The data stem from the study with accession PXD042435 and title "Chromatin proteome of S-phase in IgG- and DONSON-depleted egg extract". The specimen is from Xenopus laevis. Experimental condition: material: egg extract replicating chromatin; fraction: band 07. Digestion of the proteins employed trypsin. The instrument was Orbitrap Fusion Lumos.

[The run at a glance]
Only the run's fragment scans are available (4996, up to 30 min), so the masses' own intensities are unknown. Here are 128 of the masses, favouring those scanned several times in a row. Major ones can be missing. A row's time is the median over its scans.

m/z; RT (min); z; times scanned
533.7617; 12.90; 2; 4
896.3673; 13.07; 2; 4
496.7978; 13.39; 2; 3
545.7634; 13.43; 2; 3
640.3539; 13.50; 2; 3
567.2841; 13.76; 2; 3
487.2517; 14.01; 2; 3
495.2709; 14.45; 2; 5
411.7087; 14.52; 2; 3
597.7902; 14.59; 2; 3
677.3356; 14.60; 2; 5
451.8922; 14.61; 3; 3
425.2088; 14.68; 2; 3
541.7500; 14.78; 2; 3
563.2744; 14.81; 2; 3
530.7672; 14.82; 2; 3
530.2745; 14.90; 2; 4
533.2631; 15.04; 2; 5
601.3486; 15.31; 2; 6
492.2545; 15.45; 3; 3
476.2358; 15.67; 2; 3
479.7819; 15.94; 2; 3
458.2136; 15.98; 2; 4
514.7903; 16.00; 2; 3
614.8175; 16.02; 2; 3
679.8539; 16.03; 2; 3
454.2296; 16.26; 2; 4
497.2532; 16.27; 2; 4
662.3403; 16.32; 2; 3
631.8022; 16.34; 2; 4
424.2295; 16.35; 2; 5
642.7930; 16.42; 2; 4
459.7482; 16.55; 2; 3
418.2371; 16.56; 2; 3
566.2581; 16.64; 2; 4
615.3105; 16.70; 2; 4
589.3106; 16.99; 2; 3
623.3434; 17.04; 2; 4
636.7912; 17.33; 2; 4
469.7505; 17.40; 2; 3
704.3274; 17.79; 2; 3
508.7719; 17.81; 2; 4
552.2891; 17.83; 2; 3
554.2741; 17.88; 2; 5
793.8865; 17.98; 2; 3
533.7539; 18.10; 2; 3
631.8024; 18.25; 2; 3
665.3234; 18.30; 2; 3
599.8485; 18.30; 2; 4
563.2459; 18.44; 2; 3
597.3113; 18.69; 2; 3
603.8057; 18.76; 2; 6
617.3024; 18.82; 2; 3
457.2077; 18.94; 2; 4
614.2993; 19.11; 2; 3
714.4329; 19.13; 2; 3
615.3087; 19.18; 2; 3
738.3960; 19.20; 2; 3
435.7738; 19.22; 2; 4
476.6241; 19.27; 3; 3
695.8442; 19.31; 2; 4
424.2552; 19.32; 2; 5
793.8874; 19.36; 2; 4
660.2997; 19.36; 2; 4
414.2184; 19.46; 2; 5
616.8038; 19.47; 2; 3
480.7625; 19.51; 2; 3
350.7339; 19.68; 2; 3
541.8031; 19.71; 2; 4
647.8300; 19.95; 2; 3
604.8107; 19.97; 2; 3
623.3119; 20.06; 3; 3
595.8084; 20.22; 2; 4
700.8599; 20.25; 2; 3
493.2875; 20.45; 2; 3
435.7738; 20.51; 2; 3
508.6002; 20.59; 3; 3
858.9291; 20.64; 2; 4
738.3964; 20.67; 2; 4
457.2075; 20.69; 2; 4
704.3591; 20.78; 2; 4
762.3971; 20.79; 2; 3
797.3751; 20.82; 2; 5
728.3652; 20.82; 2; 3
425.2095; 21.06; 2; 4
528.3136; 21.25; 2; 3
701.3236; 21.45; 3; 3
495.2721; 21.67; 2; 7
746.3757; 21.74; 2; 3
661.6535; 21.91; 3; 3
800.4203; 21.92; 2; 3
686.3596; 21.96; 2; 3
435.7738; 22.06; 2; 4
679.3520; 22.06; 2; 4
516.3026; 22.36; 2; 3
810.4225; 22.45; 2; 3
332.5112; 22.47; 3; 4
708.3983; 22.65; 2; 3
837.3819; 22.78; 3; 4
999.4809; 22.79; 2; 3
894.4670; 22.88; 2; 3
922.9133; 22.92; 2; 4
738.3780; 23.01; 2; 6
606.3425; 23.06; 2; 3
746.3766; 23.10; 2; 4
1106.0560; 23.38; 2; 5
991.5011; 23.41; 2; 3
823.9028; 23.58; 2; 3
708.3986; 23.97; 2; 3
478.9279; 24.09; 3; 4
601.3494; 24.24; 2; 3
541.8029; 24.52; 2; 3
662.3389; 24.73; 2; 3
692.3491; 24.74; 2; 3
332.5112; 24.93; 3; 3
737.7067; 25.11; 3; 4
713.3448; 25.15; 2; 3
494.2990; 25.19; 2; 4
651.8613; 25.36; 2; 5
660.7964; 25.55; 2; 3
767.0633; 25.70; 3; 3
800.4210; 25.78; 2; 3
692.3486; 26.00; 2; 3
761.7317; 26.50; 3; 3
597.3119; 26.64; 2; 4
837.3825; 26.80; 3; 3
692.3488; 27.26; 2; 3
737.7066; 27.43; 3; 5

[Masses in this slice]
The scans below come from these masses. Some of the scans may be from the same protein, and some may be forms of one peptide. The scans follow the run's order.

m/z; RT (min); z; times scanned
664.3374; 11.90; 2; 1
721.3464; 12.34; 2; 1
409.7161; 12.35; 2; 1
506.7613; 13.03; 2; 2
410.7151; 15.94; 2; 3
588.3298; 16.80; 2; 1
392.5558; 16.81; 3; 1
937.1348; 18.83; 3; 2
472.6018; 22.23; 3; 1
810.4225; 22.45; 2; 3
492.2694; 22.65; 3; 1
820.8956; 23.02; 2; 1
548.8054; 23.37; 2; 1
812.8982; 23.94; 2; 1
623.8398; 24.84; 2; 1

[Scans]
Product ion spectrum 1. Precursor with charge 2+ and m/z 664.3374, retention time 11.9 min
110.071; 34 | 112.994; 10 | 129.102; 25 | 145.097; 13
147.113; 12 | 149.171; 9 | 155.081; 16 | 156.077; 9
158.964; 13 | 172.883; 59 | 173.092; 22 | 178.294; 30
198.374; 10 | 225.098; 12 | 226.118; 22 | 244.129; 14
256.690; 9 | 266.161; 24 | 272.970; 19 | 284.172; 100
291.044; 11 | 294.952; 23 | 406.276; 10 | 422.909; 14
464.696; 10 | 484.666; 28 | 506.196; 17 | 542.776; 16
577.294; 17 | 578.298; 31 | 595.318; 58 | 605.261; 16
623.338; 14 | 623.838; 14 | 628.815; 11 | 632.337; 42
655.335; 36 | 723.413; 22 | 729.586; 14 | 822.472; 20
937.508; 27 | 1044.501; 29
Matches:
* ATAM(+15.99)DVKPVDHK - 99%
Source protein: a variant or close relative of Replication protein A 70 kDa DNA-binding subunit (rpa1, Q01588)
Assignments:
- immonium H, 110.071
- y1-H2O, 129.102
- a2, 145.097
- y1, 147.113
- b2-H2O, 155.081
- b2, 173.092
- b3-H2O, 226.118
- b3, 244.129
- y2-H2O, 266.161
- y2, 284.172
- b5, 506.196
- y9++, 542.776
- y10++, 578.298
- y5, 595.318
- b6, 605.261
- y11++, 628.815
- p-CH4SO++, 632.337
- p-H2O++, 655.335
- y6, 723.413
- y8, 937.508
- b10, 1044.501

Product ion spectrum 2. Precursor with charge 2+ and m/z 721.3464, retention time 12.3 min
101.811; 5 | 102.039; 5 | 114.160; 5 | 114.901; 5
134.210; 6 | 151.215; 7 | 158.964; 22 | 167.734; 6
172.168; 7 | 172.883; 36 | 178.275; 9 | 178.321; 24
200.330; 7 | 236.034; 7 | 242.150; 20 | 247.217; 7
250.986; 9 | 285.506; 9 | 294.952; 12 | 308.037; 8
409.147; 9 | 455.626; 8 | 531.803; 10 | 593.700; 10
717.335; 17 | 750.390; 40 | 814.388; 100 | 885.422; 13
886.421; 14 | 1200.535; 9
Matches:
* LQNNSAPPPSM(+15.99)NR - 90%
Source protein: Replication protein A 70 kDa DNA-binding subunit (rpa1, Q01588)
Assignments:
- b2, 242.150
- y6, 717.335
- y7-CH4SO, 750.390
- y7, 814.388
- y8, 885.422
- y8 isotope, 886.421
- y11, 1200.535

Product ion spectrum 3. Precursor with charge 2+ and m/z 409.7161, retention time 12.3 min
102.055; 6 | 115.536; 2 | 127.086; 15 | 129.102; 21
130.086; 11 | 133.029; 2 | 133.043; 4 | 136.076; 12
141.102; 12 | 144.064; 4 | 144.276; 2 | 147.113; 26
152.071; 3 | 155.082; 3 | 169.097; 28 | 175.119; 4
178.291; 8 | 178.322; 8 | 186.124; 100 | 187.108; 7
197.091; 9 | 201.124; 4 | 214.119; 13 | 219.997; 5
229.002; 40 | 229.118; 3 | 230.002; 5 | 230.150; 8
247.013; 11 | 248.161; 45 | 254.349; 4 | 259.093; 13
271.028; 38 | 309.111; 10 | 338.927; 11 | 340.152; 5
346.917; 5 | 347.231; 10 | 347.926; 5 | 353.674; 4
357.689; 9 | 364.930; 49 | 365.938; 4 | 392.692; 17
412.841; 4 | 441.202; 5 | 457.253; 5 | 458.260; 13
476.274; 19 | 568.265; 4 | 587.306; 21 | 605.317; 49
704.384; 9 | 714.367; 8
Matches:
* NVEEVTK - 98%
Source protein: Replication protein A 70 kDa DNA-binding subunit (rpa1, Q01588)
Assignments:
- immonium E, 102.055
- y1-H2O, 129.102
- y1-NH3, 130.086
- y1, 147.113
- a2, 186.124
- b2-NH3, 197.091
- int. VT, 201.124
- b2, 214.119
- int. VE, 229.118
- y2-H2O, 230.150
- y2, 248.161
- int. EE, 259.093
- y3, 347.231
- y4-H2O, 458.260
- y4, 476.274
- y5-H2O, 587.306
- y5, 605.317
- y6, 704.384

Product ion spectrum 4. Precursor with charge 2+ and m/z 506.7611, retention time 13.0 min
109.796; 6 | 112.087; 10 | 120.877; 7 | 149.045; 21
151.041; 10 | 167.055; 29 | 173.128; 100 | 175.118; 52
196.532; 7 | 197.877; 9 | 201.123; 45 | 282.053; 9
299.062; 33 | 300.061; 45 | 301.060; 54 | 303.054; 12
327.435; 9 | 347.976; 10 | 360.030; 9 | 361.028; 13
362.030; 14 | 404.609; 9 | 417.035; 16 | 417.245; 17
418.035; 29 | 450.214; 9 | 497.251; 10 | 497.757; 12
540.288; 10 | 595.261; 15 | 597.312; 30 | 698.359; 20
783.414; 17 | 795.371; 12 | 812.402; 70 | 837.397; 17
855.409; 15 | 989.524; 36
Matches:
* SINTGNGPPR - 99%
Source protein: a variant or close relative of Replication protein A 70 kDa DNA-binding subunit (rpa1, Q01588)
Assignments:
- immonium R-NH3, 112.087
- a2, 173.128
- y1, 175.118
- b2, 201.123
- p-H2O++, 497.757
- y5, 540.288
- y6, 597.312
- y7, 698.359
- y8-NH3, 795.371
- y8, 812.402

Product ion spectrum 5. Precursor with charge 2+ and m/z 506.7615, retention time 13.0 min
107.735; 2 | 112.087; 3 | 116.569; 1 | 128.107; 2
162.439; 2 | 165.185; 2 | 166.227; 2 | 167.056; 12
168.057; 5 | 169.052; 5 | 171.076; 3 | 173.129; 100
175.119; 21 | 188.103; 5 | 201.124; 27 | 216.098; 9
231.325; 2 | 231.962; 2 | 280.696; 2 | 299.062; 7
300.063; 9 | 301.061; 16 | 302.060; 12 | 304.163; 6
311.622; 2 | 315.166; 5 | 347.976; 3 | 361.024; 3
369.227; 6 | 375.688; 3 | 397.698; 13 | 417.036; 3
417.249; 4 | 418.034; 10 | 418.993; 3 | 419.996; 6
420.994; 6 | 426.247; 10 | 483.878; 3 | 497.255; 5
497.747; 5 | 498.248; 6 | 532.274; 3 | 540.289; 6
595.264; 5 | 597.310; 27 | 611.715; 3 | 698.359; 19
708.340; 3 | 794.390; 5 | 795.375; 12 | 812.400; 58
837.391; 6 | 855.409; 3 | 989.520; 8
The same precursor as scan 4 and at about the same time. The peaks in common include that scan's b2, y1, y5, y6, y7 and y8.
Matches:
* SINTGNGPPR - 99%
Source protein: a variant or close relative of Replication protein A 70 kDa DNA-binding subunit (rpa1, Q01588)
Assignments:
- immonium R-NH3, 112.087
- a2, 173.129
- y1, 175.119
- int. NT-CO, 188.103
- b2, 201.124
- int. NT, 216.098
- b3, 315.166
- y3, 369.227
- y8-H2O++, 397.698
- y4, 426.247
- p-NH3++, 498.248
- y5, 540.289
- y6, 597.310
- y7, 698.359
- y8-H2O, 794.390
- y8-NH3, 795.375
- y8, 812.400

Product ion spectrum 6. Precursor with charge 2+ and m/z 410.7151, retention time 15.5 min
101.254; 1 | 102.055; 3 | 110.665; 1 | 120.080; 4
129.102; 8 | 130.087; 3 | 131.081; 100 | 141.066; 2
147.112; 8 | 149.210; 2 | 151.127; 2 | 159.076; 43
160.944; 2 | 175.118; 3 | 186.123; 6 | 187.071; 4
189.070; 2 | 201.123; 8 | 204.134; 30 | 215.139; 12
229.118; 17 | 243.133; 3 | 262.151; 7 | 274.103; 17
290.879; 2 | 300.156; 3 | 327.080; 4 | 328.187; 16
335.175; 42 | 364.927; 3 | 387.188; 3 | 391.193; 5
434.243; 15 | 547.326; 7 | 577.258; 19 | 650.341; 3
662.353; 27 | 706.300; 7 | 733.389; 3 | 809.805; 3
Matches:
* SADLVMGK - 99%
Source protein: Replication protein A 70 kDa DNA-binding subunit (rpa1, Q01588)
Assignments:
- y1-H2O, 129.102
- y1-NH3, 130.087
- a2, 131.081
- b2-H2O, 141.066
- y1, 147.112
- b2, 159.076
- y2-H2O, 186.123
- int. AD, 187.071
- int. MG, 189.070
- int. DL-CO, 201.123
- y2, 204.134
- int. DL, 229.118
- b3, 274.103
- int. ADL, 300.156
- int. DLV, 328.187
- y3, 335.175
- b4, 387.188
- y4, 434.243
- y5, 547.326
- y6, 662.353
- y7, 733.389

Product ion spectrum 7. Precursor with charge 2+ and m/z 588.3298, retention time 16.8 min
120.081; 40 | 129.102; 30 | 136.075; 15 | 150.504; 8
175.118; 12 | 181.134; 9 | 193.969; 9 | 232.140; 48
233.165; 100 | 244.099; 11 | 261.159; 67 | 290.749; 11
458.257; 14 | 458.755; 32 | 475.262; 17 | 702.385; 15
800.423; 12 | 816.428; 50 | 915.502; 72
Matches:
* FIVNNLKDGR - 99%
Source protein: Replication protein A 70 kDa DNA-binding subunit (rpa1, Q01588)
Assignments:
- immonium F, 120.081
- y1, 175.118
- y2, 232.140
- a2, 233.165
- b2, 261.159
- y8++, 458.257
- y4, 475.262
- y6, 702.385
- y7, 816.428
- y8, 915.502

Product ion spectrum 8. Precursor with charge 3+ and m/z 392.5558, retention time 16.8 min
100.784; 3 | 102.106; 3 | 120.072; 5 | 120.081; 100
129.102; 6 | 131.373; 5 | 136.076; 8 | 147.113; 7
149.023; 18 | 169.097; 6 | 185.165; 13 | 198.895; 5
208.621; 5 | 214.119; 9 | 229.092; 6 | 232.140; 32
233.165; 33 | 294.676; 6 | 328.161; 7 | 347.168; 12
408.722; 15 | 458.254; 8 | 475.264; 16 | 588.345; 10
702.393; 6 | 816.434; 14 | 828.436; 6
Same neutral mass as scan 7, at another charge and at about the same time. Shared peaks include that scan's y2, y4, y6, y7 and y8++.
Matches:
* FIVNNLKDGR - 99%
Source protein: Replication protein A 70 kDa DNA-binding subunit (rpa1, Q01588)
Assignments:
- immonium F, 120.081
- int. VN, 214.119
- int. NN, 229.092
- y2, 232.140
- a2, 233.165
- y5++, 294.676
- int. VNN, 328.161
- y3, 347.168
- y7++, 408.722
- y8++, 458.254
- y4, 475.264
- y5, 588.345
- y6, 702.393
- y7, 816.434

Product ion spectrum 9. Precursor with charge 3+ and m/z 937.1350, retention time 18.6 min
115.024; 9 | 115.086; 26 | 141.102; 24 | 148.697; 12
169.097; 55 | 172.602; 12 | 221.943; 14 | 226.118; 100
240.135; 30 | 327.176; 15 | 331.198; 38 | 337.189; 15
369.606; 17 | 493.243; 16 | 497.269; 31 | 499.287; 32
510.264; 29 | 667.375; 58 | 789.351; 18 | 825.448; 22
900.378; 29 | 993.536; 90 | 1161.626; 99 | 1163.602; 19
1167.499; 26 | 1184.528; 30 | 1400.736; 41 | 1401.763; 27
Matches:
* IGNPQPYNDGQPQPAAPAPASAPAPAPSK - 90%
Source protein: Replication protein A 70 kDa DNA-binding subunit (rpa1, Q01588)
Assignments:
- int. PA-CO, 141.102
- int. PA, 169.097
- int. PQ, 226.118
- int. PAA, 240.135
- y3, 331.198
- b5-NH3, 493.243
- y11++, 497.269
- y5, 499.287
- b5, 510.264
- y7, 667.375
- y9, 825.448
- y11, 993.536
- y13, 1161.626
- b11-NH3, 1167.499
- b11, 1184.528
- y16, 1400.736

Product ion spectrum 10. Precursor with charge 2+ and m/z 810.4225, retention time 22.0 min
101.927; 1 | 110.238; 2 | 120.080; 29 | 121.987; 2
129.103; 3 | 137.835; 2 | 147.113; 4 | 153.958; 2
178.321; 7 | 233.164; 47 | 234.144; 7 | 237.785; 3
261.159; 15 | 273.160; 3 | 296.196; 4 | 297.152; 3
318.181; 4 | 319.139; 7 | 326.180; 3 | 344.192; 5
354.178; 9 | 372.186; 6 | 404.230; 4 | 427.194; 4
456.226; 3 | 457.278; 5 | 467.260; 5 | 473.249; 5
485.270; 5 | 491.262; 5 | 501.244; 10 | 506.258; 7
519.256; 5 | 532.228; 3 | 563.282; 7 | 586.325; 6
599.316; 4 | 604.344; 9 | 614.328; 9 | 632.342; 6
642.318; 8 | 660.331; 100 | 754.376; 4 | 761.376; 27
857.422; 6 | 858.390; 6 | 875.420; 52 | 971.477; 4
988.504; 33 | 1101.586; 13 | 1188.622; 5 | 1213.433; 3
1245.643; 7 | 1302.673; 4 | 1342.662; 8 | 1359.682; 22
Matches:
* LFGGGSLLNTPGGSQSK - 99%
Source protein: Replication protein A 70 kDa DNA-binding subunit (rpa1, Q01588)
Assignments:
- immonium F, 120.080
- y1-H2O, 129.103
- y1, 147.113
- a2, 233.164
- y2, 234.144
- b2, 261.159
- b3, 318.181
- int. FGGG, 319.139
- y3-H2O, 344.192
- y8-H2O++, 372.186
- int. PGGSQ, 427.194
- a6, 491.262
- b6-H2O, 501.244
- y5, 506.258
- b6, 519.256
- y6, 563.282
- a7, 604.344
- b7-H2O, 614.328
- b7, 632.342
- y7-H2O, 642.318
- y7, 660.331
- y8, 761.376
- y9-NH3, 858.390
- y9, 875.420
- y10-NH3, 971.477
- y10, 988.504
- y11, 1101.586
- y12, 1188.622
- y13, 1245.643
- y14, 1302.673
- y15-NH3, 1342.662
- y15, 1359.682

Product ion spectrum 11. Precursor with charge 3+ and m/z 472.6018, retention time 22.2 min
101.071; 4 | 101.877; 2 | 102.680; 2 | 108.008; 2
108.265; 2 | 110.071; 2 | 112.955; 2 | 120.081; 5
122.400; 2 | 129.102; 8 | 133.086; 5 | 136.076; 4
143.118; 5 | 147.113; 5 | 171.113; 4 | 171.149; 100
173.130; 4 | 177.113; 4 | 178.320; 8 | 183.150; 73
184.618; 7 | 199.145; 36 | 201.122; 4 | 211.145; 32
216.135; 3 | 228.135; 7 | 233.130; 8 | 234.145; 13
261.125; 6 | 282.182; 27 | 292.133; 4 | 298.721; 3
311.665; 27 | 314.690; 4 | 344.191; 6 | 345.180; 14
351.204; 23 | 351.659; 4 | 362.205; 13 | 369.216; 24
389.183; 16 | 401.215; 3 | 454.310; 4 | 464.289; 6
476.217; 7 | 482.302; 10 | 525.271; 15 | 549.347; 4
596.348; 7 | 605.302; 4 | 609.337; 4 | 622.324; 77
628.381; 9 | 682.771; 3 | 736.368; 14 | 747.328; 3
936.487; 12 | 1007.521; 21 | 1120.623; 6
Matches:
* VVPIASLNPYQSK - 99%
Source protein: Replication protein A 70 kDa DNA-binding subunit (rpa1, Q01588)
Assignments:
- immonium Q, 101.071
- y1-H2O, 129.102
- immonium Y, 136.076
- y1, 147.113
- a2, 171.149
- int. PI-CO, 183.150
- b2, 199.145
- int. PI, 211.145
- y2-H2O, 216.135
- int. LN, 228.135
- int. PY-CO, 233.130
- y2, 234.145
- int. PY, 261.125
- int. PIA, 282.182
- int. YQ, 292.133
- y5++, 311.665
- y3-H2O, 344.191
- y3-NH3, 345.180
- y3, 362.205
- int. PIAS, 369.216
- int. PYQ, 389.183
- int. PYQS, 476.217
- int. PIASL, 482.302
- y4, 525.271
- b6-H2O, 549.347
- int. PIASLN, 596.348
- y5-NH3, 605.302
- y11++, 609.337
- y5, 622.324
- y6, 736.368
- y8, 936.487
- y9, 1007.521

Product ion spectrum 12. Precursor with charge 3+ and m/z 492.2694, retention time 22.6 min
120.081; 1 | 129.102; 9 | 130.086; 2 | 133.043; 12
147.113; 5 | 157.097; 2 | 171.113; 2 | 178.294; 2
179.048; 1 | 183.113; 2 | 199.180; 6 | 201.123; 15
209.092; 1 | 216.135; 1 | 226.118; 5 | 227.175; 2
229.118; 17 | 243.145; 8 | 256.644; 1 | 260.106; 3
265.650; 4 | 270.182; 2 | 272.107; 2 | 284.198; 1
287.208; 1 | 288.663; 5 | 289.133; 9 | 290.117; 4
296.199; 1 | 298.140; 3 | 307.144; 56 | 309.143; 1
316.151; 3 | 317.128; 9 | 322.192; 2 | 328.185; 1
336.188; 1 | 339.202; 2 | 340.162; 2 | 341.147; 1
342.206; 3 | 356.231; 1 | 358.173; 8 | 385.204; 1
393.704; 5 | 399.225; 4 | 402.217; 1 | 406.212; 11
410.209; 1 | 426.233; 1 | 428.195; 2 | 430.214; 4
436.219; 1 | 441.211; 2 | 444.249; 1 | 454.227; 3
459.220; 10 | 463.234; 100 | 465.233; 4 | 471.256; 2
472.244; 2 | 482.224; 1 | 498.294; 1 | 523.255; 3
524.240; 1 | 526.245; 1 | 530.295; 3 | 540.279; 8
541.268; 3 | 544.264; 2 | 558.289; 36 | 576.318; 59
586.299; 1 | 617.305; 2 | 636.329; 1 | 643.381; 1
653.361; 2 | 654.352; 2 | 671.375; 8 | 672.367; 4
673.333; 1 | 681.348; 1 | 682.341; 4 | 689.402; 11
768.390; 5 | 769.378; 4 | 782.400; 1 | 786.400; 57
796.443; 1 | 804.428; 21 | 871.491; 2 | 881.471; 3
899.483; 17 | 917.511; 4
Matches:
* NKDTVLDIIGVC(+57.02)K - 99%
Source protein: Replication protein A 70 kDa DNA-binding subunit (rpa1, Q01588)
Assignments:
- y1-H2O, 129.102
- y1-NH3, 130.086
- immonium C(cam), 133.043
- y1, 147.113
- int. GV, 157.097
- int. IG, 171.113
- int. TV-H2O, 183.113
- int. II-CO, 199.180
- int. TV, 201.123
- b2-NH3, 226.118
- int. II, 227.175
- int. LD, 229.118
- b2, 243.145
- int. VC(+57.02), 260.106
- int. IGV, 270.182
- int. IIG, 284.198
- y5++, 288.663
- y2-H2O, 289.133
- y2-NH3, 290.117
- int. DTV-H2O, 298.140
- y2, 307.144
- int. DTV, 316.151
- int. GVC(+57.02), 317.128
- int. VLD, 328.185
- b6++, 336.188
- b3-H2O, 340.162
- b3-NH3, 341.147
- int. LDI, 342.206
- b3, 358.173
- b7++, 393.704
- int. DIIG, 399.225
- y3, 406.212
- int. IGVC(+57.02), 430.214
- b4-H2O, 441.211
- int. KDTV, 444.249
- b4, 459.220
- y4, 463.234
- a5, 530.295
- b5-H2O, 540.279
- b5-NH3, 541.268
- b5, 558.289
- y5, 576.318
- a6, 643.381
- b6-H2O, 653.361
- b6-NH3, 654.352
- b6, 671.375
- y6, 689.402
- b7-H2O, 768.390
- b7-NH3, 769.378
- b7, 786.400
- y7, 804.428
- a8, 871.491
- b8-H2O, 881.471
- b8, 899.483
- y8, 917.511

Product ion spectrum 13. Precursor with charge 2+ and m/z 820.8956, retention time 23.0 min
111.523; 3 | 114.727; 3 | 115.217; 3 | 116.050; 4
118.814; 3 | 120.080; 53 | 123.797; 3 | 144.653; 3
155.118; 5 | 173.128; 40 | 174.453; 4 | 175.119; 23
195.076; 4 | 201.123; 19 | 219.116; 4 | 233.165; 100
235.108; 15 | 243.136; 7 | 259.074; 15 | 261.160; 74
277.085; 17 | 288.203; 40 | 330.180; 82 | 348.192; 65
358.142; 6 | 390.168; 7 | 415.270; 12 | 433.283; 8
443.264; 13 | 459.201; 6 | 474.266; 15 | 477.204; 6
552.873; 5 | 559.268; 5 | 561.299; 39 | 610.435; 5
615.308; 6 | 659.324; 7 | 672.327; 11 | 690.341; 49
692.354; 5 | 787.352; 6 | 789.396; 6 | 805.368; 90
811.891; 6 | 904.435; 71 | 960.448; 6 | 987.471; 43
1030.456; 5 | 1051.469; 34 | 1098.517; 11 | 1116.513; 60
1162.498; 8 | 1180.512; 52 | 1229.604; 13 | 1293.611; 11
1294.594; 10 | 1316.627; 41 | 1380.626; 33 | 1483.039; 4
Matches:
* LFSIEM(+15.99)VDESGEIR - 99%
Source protein: Replication protein A 70 kDa DNA-binding subunit (rpa1, Q01588)
Assignments:
- immonium F, 120.080
- int. SI-CO, 173.128
- y1, 175.119
- int. SI, 201.123
- a2, 233.165
- int. FS, 235.108
- int. IE, 243.136
- int. EM(+15.99)-H2O, 259.074
- b2, 261.160
- int. EM(+15.99), 277.085
- y2, 288.203
- b3-H2O, 330.180
- b3, 348.192
- int. IEM(+15.99), 390.168
- b4-H2O, 443.264
- y4, 474.266
- int. SIEM(+15.99), 477.204
- y5, 561.299
- y6-H2O, 672.327
- y6, 690.341
- y7-H2O, 787.352
- y7, 805.368
- p-H2O++, 811.891
- y8, 904.435
- y9-CH4SO, 987.471
- y9, 1051.469
- y10-CH4SO, 1116.513
- y10-H2O, 1162.498
- y10, 1180.512
- y11-CH4SO, 1229.604
- y12-CH4SO, 1316.627
- y12, 1380.626

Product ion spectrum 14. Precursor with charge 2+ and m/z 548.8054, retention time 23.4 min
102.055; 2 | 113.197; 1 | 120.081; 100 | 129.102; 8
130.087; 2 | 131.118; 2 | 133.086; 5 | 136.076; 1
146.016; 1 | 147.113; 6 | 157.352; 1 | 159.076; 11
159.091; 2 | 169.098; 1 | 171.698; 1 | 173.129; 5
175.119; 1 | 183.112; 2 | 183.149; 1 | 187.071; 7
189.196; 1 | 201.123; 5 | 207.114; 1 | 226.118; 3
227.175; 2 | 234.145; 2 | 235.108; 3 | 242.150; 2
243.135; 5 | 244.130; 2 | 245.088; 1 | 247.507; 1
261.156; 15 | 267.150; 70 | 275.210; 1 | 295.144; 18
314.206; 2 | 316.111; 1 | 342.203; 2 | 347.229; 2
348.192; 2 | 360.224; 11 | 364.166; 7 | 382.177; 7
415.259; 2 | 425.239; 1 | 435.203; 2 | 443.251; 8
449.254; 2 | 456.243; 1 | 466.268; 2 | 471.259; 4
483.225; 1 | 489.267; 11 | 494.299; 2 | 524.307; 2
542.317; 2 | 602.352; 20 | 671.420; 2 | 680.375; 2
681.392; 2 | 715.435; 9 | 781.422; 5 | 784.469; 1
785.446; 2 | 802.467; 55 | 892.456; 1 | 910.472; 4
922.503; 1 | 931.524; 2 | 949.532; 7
Matches:
* FFSIIEVNK - 50%
* FFSLIEVNK - 50%
I/L variants: identical fragment masses.
Source protein: Replication protein A 70 kDa DNA-binding subunit (rpa1, Q01588)
Assignments for the first candidate:
- immonium E, 102.055
- immonium F, 120.081
- y1-H2O, 129.102
- y1-NH3, 130.087
- y1, 147.113
- int. SI-CO, 173.129
- int. SI-H2O, 183.112
- int. SI, 201.123
- int. FS-CO, 207.114
- int. II, 227.175
- int. FS, 235.108
- int. IE, 243.135
- y2-NH3, 244.130
- y2, 261.156
- a2, 267.150
- b2, 295.144
- int. SII, 314.206
- int. IEV, 342.203
- int. FSI, 348.192
- y3, 360.224
- b3-H2O, 364.166
- b3, 382.177
- int. SIIE, 443.251
- int. IEVN, 456.243
- y8-H2O++, 466.268
- y4-H2O, 471.259
- y4, 489.267
- y5, 602.352
- y6, 715.435
- y7-NH3, 785.446
- y7, 802.467
- y8-H2O, 931.524
- y8, 949.532

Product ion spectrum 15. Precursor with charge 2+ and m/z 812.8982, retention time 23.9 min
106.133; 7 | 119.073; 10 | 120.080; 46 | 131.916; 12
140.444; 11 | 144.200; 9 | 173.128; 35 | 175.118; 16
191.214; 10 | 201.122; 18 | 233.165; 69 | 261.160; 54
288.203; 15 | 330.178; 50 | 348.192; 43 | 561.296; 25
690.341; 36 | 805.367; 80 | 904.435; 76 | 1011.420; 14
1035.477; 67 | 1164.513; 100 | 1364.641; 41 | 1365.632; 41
Compared with scan 13, the neutral mass is about 15.99 Da lighter. Recurring here: that scan's b2, b3, y1, y2, y5, y6, y7 and y8. Moved by the same mass: that scan's y9 to 1035.477, y10 to 1164.513, y12 to 1364.641.
Matches:
* LFSIEMVDESGEIR - 99%
Source protein: Replication protein A 70 kDa DNA-binding subunit (rpa1, Q01588)
Assignments:
- immonium F, 120.080
- int. SI-CO, 173.128
- y1, 175.118
- int. SI, 201.122
- a2, 233.165
- b2, 261.160
- y2, 288.203
- b3-H2O, 330.178
- b3, 348.192
- y5, 561.296
- y6, 690.341
- y7, 805.367
- y8, 904.435
- y9, 1035.477
- y10, 1164.513
- y12, 1364.641

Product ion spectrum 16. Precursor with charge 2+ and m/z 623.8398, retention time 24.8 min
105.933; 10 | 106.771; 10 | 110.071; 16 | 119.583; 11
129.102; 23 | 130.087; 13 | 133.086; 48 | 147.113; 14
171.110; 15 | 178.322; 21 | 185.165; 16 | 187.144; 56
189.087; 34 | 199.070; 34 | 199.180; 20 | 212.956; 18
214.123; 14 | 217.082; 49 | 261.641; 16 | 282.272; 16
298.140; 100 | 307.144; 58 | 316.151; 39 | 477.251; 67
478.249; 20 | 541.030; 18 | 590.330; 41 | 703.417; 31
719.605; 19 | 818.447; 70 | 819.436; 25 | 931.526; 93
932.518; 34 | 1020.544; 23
Matches:
* DTVLDIIGIC(+57.02)K - 99%
Source protein: a variant or close relative of Replication protein A 70 kDa DNA-binding subunit (rpa1, Q01588)
Assignments:
- y1-H2O, 129.102
- y1-NH3, 130.087
- y1, 147.113
- a2, 189.087
- b2-H2O, 199.070
- b2, 217.082
- b3-H2O, 298.140
- y2, 307.144
- b3, 316.151
- y4, 477.251
- y5, 590.330
- y6, 703.417
- y7, 818.447
- y8, 931.526

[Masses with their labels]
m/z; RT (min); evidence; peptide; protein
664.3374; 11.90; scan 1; ATAM(+15.99)DVKPVDHK; a variant or close relative of rpa1
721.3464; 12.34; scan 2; LQNNSAPPPSM(+15.99)NR; rpa1
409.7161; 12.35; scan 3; NVEEVTK; rpa1
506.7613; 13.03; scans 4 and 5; SINTGNGPPR; a variant or close relative of rpa1
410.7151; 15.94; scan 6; SADLVMGK; rpa1
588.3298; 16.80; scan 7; FIVNNLKDGR; rpa1
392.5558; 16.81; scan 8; FIVNNLKDGR; rpa1
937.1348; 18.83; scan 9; IGNPQPYNDGQPQPAAPAPASAPAPAPSK; rpa1
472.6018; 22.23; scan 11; VVPIASLNPYQSK; rpa1
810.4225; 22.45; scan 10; LFGGGSLLNTPGGSQSK; rpa1
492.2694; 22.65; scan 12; NKDTVLDIIGVC(+57.02)K; rpa1
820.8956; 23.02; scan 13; LFSIEM(+15.99)VDESGEIR; rpa1
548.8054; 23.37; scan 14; FFSIIEVNK (I or L uncertain); rpa1
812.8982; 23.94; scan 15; LFSIEMVDESGEIR; rpa1
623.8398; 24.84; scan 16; DTVLDIIGIC(+57.02)K; a variant or close relative of rpa1

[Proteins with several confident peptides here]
- Scans 1, 2, 3, 4, 5, 6, 7, 8, 9, 10, 11, 12, 13, 14, 15 and 16: 13 peptides of Replication protein A 70 kDa DNA-binding subunit (rpa1, Q01588) or of its close relatives.